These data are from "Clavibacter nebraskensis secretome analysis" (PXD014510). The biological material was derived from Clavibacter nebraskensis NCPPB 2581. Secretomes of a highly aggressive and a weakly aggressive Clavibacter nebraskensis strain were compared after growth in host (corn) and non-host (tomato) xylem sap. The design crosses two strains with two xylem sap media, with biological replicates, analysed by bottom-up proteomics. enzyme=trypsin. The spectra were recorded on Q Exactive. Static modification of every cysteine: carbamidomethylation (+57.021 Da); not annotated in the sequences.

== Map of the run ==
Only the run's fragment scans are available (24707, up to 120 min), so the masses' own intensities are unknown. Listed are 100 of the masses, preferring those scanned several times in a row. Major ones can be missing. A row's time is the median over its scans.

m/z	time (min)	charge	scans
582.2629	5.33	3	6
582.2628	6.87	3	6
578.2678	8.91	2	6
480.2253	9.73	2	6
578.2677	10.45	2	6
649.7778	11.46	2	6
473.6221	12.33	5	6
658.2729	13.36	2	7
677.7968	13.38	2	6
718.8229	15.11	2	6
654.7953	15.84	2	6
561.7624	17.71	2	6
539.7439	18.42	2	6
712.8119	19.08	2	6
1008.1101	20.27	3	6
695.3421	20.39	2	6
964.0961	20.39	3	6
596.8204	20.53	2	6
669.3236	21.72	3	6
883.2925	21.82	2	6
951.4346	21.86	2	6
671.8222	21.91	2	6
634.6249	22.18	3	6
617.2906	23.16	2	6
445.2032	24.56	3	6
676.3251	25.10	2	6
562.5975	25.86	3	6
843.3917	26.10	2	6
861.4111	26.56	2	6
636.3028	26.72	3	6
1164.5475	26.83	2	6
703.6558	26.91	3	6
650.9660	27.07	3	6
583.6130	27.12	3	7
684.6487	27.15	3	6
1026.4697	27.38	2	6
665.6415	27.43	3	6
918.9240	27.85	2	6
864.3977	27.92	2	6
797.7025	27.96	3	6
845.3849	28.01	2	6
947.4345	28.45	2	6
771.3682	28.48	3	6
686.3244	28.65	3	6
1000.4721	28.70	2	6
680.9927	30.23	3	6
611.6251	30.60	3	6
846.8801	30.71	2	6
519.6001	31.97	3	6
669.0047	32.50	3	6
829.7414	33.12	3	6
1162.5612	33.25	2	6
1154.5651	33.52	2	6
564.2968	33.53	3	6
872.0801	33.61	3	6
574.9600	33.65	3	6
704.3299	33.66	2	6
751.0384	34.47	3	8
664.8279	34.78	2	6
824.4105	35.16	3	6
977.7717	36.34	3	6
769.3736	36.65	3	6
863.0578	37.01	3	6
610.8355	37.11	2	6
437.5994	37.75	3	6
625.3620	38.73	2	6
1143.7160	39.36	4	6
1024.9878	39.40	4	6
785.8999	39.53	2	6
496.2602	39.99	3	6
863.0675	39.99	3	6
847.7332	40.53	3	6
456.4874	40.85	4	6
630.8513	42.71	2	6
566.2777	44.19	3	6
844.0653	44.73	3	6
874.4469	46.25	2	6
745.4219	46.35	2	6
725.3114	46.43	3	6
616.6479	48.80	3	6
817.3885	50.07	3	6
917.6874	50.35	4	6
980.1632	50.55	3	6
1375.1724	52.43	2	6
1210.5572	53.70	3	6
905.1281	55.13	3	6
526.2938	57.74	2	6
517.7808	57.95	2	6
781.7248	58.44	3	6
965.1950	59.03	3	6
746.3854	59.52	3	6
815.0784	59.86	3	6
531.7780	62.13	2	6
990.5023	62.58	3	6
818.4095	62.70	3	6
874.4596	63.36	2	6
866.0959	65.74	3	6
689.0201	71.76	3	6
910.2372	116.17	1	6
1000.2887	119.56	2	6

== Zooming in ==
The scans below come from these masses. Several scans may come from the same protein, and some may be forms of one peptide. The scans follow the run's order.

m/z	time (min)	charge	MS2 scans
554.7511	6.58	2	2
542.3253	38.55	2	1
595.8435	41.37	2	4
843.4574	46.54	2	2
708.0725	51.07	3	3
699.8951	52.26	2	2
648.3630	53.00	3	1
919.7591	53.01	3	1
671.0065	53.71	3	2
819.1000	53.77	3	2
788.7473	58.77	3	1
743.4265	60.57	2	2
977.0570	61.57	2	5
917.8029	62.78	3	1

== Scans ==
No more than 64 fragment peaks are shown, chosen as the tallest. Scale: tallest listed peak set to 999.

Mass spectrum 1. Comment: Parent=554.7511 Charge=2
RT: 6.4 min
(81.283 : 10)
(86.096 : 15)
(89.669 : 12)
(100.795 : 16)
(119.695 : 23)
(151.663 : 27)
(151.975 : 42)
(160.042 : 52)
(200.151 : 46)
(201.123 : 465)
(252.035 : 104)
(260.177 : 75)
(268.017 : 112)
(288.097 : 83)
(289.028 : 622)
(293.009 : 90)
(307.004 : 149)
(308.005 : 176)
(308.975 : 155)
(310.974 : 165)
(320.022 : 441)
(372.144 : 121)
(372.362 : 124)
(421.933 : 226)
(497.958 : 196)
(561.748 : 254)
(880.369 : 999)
Sequences that fit: no reliable match

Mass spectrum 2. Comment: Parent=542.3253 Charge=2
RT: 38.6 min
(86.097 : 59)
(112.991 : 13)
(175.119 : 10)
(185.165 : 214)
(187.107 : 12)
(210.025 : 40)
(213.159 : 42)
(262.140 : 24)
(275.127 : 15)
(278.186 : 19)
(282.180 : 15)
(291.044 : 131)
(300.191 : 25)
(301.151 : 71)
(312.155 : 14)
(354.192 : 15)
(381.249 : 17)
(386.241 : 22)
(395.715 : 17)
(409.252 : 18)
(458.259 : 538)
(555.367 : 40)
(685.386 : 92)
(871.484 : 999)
Sequences that fit:
1. VISVNIPVDK (very high)
Source protein: Polyribonucleotide nucleotidyltransferase (pnpA, A0AAI8ZJ90)
Matched peaks:
86.097	Imm-L/I
185.165	a2
187.107	internal SV
213.159	b2
262.140	y2
282.180	b3-H2O
300.191	b3
301.151	internal SVN
312.155	internal PVD
381.249	b4-H2O
458.259	y4
685.386	y6
871.484	y8

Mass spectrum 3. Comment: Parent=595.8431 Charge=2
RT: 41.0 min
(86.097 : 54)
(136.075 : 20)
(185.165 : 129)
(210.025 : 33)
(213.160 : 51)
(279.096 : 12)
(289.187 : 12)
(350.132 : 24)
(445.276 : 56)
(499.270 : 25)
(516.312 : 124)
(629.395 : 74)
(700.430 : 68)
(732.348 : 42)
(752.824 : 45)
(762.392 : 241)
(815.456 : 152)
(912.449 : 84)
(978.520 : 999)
Sequences that fit:
1. IVYDALAGVAAK (very high)
Source protein: Small ribosomal subunit protein uS7 (rpsG, A0AAI9ELH5)
Matched peaks:
86.097	Imm-L/I
136.075	Imm-Y
185.165	a2
213.160	b2
279.096	internal YD
289.187	y3
350.132	internal YDA
445.276	y5
516.312	y6
629.395	y7
700.430	y8
815.456	y9
978.520	y10

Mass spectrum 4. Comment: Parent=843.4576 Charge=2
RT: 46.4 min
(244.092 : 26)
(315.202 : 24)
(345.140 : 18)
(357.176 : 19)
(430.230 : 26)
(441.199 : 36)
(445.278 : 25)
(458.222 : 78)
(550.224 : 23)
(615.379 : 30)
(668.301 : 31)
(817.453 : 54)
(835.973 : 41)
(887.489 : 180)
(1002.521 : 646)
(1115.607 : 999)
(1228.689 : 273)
Sequences that fit:
1. LTNEILDASNGLGAAVK (high)
Source protein: Small ribosomal subunit protein uS7 (rpsG, A0AAI9ELH5)
Matched peaks:
244.092	internal NE
345.140	internal TNE
357.176	internal NEI
430.230	a4
441.199	b4-NH3
445.278	y5
458.222	b4
615.379	y7
887.489	y10
1002.521	y11
1115.607	y12
1228.689	y13

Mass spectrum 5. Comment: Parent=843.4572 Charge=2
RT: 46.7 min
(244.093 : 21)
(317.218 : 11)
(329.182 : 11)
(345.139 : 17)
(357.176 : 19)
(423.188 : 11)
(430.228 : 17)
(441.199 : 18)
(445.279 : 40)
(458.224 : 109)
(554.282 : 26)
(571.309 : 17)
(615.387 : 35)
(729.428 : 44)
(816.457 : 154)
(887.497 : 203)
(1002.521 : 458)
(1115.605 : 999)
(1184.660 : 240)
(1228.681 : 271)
The same precursor as scan 4 and at about the same time. Shared peaks include that scan's b4, y5, y7, y10, y11, y12 and y13.
Sequences that fit:
1. LTNEILDASNGLGAAVK (very high)
Source protein: Small ribosomal subunit protein uS7 (rpsG, A0AAI9ELH5)
Matched peaks:
244.093	internal NE
317.218	y3
329.182	b3
345.139	internal TNE
357.176	internal NEI
430.228	a4
441.199	b4-NH3
445.279	y5
458.224	b4
554.282	b5-NH3
571.309	b5
615.387	y7
729.428	y8
816.457	y9
887.497	y10
1002.521	y11
1115.605	y12
1228.681	y13

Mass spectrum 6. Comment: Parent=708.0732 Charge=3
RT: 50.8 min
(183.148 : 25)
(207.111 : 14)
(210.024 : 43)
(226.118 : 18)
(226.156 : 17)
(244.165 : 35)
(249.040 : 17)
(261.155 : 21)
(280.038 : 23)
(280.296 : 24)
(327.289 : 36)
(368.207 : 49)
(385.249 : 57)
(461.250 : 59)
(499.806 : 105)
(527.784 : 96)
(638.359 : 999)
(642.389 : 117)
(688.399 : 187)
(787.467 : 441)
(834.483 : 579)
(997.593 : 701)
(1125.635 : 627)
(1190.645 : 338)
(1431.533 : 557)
Sequences that fit:
1. RPVVADPVYGAPIVSQLVNK (high)
Source protein: Small ribosomal subunit protein uS7 (rpsG, A0AAI9ELH5)
Matched peaks:
226.118	internal GAP
261.155	y2
368.207	b7++
527.784	b10++
638.359	b6
688.399	y6
787.467	y7
834.483	b8
997.593	y9

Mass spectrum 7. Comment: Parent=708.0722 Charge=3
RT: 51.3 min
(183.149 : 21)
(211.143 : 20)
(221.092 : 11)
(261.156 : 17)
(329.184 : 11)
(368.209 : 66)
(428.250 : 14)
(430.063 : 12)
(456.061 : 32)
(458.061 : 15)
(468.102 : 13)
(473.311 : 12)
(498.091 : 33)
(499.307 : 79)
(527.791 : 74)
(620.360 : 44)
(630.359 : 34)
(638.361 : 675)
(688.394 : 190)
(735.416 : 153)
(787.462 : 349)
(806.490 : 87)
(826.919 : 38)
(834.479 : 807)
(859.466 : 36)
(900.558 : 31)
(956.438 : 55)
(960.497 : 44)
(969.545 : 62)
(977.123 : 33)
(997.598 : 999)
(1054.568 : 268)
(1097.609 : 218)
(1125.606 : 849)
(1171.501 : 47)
The same precursor as scan 6. The peaks in common include scan 6's b6, b7++, b8, b10++, y2, y6, y7 and y9.
Sequences that fit:
1. RPVVADPVYGAPIVSQLVNK (very high)
Source protein: Small ribosomal subunit protein uS7 (rpsG, A0AAI9ELH5)
Matched peaks:
183.149	internal PI-CO
211.143	internal PI
221.092	internal YG
261.156	y2
329.184	internal SQL
368.209	b7++
428.250	internal IVSQ
473.311	y4
499.307	y9++
527.791	b10++
620.360	b6-H2O
638.361	b6
688.394	y6
735.416	b7
787.462	y7
806.490	a8
834.479	b8
900.558	y8
997.598	y9
1054.568	b10
1097.609	a11
1125.606	b11

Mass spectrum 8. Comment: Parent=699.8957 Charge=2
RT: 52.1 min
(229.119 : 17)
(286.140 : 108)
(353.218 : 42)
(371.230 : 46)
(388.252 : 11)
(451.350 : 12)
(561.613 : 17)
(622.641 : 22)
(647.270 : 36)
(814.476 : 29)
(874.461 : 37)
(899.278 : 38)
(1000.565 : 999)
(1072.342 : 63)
Sequences that fit:
1. LDGIPTSVLDGALK (high)
Source protein: Polyribonucleotide nucleotidyltransferase (pnpA, A0AAI8ZJ90)
Matched peaks:
229.119	b2
286.140	b3
371.230	y4-NH3
388.252	y4
1000.565	y10

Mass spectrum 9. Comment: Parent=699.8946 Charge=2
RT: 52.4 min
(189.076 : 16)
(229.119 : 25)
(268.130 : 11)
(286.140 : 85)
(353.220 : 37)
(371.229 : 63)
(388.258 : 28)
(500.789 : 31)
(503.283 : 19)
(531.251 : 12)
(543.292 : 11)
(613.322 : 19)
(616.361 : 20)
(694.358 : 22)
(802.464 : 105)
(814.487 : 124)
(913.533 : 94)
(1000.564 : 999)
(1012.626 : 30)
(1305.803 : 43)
The same precursor as scan 8 and at about the same time. Shared peaks include that scan's b2, b3, y4 and y10.
Sequences that fit:
1. LDGIPTSVLDGALK (very high)
Source protein: Polyribonucleotide nucleotidyltransferase (pnpA, A0AAI8ZJ90)
Matched peaks:
229.119	b2
268.130	b3-H2O
286.140	b3
371.229	y4-NH3
388.258	y4
500.789	y10++
503.283	y5
613.322	internal PTSVLD
616.361	y6
802.464	y8
1000.564	y10

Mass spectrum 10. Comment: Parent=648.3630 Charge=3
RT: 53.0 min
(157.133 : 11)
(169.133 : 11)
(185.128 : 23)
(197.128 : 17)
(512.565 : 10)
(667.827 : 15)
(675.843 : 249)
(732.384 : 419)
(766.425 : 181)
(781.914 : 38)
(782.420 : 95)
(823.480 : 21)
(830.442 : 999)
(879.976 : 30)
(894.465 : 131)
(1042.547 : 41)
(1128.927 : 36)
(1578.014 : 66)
Sequences that fit:
1. ALVPVLPSREDFPYAIR (high)
Source protein: Polyribonucleotide nucleotidyltransferase (pnpA, A0AAI8ZJ90)
Matched peaks:
157.133	a2
169.133	internal VP-CO
185.128	b2
197.128	internal VP
675.843	y11++
732.384	y12++
766.425	y6
781.914	y13++
830.442	y14++
879.976	y15++

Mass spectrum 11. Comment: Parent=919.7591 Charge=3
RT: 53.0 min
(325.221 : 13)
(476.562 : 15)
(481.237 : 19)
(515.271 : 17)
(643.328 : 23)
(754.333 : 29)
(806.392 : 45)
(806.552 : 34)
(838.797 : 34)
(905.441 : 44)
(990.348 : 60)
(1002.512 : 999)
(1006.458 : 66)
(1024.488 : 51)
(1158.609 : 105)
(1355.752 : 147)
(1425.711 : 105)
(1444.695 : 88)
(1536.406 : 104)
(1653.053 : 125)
Sequences that fit: not identified

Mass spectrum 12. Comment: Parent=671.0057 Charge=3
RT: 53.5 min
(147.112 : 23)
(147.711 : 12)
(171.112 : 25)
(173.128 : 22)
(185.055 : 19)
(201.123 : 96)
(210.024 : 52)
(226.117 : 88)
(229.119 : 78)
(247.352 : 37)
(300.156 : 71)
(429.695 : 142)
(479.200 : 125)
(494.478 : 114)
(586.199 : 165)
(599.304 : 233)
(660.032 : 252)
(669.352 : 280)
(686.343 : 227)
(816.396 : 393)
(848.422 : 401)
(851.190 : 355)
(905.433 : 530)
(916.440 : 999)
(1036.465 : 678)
Sequences that fit:
1. VEAGELPQSALTEFSAAYK (high)
Source protein: Polyribonucleotide nucleotidyltransferase (pnpA, A0AAI8ZJ90)
Matched peaks:
147.112	y1
201.123	a2
229.119	b2
300.156	b3
599.304	b6
686.343	y6
916.440	y8

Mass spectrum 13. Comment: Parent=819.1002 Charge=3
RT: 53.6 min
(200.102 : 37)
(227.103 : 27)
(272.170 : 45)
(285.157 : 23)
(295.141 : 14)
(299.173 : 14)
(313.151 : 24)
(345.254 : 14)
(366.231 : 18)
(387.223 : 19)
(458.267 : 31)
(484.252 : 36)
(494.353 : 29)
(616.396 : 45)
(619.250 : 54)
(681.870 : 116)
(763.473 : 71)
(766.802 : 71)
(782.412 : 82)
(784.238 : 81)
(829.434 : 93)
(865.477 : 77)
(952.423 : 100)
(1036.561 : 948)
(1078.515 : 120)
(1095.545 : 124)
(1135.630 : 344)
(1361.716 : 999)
Sequences that fit:
1. AQVNAIANPTNPEVGESFLGTVVK (high)
Source protein: Polyribonucleotide nucleotidyltransferase (pnpA, A0AAI8ZJ90)
Matched peaks:
200.102	b2
227.103	internal PE
285.157	internal VNA
295.141	internal NPT-H2O
299.173	b3
313.151	internal NPT
345.254	y3
484.252	b5
616.396	y6
763.473	y7
782.412	b8
1036.561	y10
1135.630	y11
1361.716	y13

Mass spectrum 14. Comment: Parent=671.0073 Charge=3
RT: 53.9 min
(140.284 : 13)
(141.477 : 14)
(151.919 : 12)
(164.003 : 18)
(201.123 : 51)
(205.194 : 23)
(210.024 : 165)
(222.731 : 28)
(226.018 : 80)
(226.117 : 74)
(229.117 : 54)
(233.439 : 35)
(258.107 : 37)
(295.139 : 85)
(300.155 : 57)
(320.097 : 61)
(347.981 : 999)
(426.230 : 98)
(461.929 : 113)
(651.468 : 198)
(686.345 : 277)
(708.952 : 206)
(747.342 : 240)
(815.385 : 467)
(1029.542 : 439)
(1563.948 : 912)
Same precursor as scan 12 and at about the same time. Recurring here: scan 12's b2, b3 and y6.
Sequences that fit:
1. VEAGELPQSALTEFSAAYK (high)
Source protein: Polyribonucleotide nucleotidyltransferase (pnpA, A0AAI8ZJ90)
Matched peaks:
201.123	a2
229.117	b2
258.107	internal EAG
300.155	b3
426.230	internal LPQS
686.345	y6
815.385	y7

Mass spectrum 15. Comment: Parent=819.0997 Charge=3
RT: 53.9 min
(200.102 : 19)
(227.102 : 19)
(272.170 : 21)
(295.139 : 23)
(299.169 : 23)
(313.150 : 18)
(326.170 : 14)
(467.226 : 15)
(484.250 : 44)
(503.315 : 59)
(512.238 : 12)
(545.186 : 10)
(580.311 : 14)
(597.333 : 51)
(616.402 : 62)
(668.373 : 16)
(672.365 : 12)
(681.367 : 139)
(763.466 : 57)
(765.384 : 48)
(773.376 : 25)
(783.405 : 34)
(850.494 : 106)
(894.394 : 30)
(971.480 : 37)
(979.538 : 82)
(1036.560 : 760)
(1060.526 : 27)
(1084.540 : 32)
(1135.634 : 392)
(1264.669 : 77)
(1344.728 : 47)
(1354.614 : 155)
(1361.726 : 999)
The same precursor as scan 13 and at about the same time. The peaks in common include scan 13's b2, b3, b5, y6, y7, y10, y11 and y13.
Sequences that fit:
1. AQVNAIANPTNPEVGESFLGTVVK (very high)
Source protein: Polyribonucleotide nucleotidyltransferase (pnpA, A0AAI8ZJ90)
Matched peaks:
200.102	b2
227.102	internal PE
295.139	internal NPT-H2O
299.169	b3
313.150	internal NPT
326.170	internal PEV
467.226	b5-NH3
484.250	b5
503.315	y5
580.311	b6-NH3
597.333	b6
616.402	y6
668.373	b7
672.365	y13-H2O++
681.367	y13++
763.466	y7
765.384	b8-NH3
850.494	y8
979.538	y9
1036.560	y10
1135.634	y11
1264.669	y12
1361.726	y13

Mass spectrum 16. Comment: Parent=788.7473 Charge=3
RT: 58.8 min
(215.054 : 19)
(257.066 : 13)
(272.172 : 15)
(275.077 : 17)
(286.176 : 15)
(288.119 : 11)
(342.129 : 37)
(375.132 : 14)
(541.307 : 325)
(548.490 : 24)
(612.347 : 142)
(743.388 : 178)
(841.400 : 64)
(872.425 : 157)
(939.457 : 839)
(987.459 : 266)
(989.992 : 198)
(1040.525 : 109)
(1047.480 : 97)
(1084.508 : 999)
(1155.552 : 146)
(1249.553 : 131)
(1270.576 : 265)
Sequences that fit:
1. TAILGVLNQAIDAPDEMAPTAPR (high)
Source protein: Polyribonucleotide nucleotidyltransferase (pnpA, A0AAI8ZJ90)
Matched peaks:
272.172	y2
286.176	b3
342.129	internal PDE
541.307	y5
612.347	y6
743.388	y7
872.425	y8
987.459	y9
1084.508	y10
1155.552	y11
1270.576	y12

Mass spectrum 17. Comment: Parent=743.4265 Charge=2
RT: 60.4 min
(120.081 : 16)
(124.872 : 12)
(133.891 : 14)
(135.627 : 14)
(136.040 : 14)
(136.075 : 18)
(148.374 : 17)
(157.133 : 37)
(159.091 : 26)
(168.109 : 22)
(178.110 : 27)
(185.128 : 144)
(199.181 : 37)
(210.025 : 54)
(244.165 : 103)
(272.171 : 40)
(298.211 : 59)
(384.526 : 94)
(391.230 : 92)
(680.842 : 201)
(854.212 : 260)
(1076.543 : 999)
Sequences that fit:
1. LALIGDQWVVFPK (high)
Source protein: Polyribonucleotide nucleotidyltransferase (pnpA, A0AAI8ZJ90)
Matched peaks:
120.081	Imm-F
157.133	a2
159.091	Imm-W
185.128	b2
244.165	y2
298.211	b3
391.230	y3

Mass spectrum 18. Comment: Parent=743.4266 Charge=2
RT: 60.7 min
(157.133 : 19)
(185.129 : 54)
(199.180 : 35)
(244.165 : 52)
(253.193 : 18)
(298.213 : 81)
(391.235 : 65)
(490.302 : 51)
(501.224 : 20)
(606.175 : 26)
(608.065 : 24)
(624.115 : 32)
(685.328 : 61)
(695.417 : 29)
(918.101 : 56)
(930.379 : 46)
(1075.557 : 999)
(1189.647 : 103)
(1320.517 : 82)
The same precursor as scan 17 and at about the same time. The peaks in common include that scan's b2, b3, y2 and y3.
Sequences that fit:
1. LALIGDQWVVFPK (very high)
Source protein: Polyribonucleotide nucleotidyltransferase (pnpA, A0AAI8ZJ90)
Matched peaks:
157.133	a2
185.129	b2
244.165	y2
298.213	b3
391.235	y3
490.302	y4
1075.557	y9

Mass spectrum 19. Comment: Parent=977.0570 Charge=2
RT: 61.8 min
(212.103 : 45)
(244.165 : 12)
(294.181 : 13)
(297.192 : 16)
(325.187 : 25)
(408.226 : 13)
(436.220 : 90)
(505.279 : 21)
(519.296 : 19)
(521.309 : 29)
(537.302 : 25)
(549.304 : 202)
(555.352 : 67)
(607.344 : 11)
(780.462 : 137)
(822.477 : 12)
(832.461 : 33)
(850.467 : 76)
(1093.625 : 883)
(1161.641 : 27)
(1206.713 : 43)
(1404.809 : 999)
Sequences that fit: no confident match

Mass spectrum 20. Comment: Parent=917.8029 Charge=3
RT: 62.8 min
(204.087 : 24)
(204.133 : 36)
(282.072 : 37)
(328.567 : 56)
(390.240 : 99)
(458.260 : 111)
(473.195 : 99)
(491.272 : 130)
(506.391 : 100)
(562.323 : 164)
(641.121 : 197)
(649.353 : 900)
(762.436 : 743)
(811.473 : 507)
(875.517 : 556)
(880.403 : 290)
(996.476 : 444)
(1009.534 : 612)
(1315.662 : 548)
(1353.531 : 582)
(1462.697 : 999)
Sequences that fit:
1. LAQQAQGAVAAYLDEDTMLLSATSVGK (high)
Source protein: Polyribonucleotide nucleotidyltransferase (pnpA, A0AAI8ZJ90)
Matched peaks:
204.133	y2
390.240	y4
562.323	y6
649.353	y7
762.436	y8
875.517	y9
1009.534	b11

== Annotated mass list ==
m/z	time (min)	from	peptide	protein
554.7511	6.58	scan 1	unknown	-
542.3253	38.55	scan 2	VISVNIPVDK	pnpA
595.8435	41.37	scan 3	IVYDALAGVAAK	rpsG
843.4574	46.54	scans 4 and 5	LTNEILDASNGLGAAVK	rpsG
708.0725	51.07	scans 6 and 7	RPVVADPVYGAPIVSQLVNK	rpsG
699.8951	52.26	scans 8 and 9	LDGIPTSVLDGALK	pnpA
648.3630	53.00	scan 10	ALVPVLPSREDFPYAIR	pnpA
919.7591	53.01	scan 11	unknown	-
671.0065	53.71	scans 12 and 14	VEAGELPQSALTEFSAAYK	pnpA
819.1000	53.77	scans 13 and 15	AQVNAIANPTNPEVGESFLGTVVK	pnpA
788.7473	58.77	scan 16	TAILGVLNQAIDAPDEMAPTAPR	pnpA
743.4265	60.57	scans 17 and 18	LALIGDQWVVFPK	pnpA
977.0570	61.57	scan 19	unknown	-
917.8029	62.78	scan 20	LAQQAQGAVAAYLDEDTMLLSATSVGK	pnpA

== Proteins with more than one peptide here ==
- Scans 2, 8, 9, 10, 12, 13, 14, 15, 16, 17, 18 and 20: 8 peptides of Polyribonucleotide nucleotidyltransferase (pnpA, A0AAI8ZJ90). These scans cover residues 30-56, 162-174, 315-333, 445-461, 550-563, 570-602 and 648-671 of its 757 residues.
- Scans 3, 4, 5, 6 and 7: 3 peptides of Small ribosomal subunit protein uS7 (rpsG, A0AAI9ELH5). These scans cover residues 10-29, 42-53 and 120-136 of its 156 residues.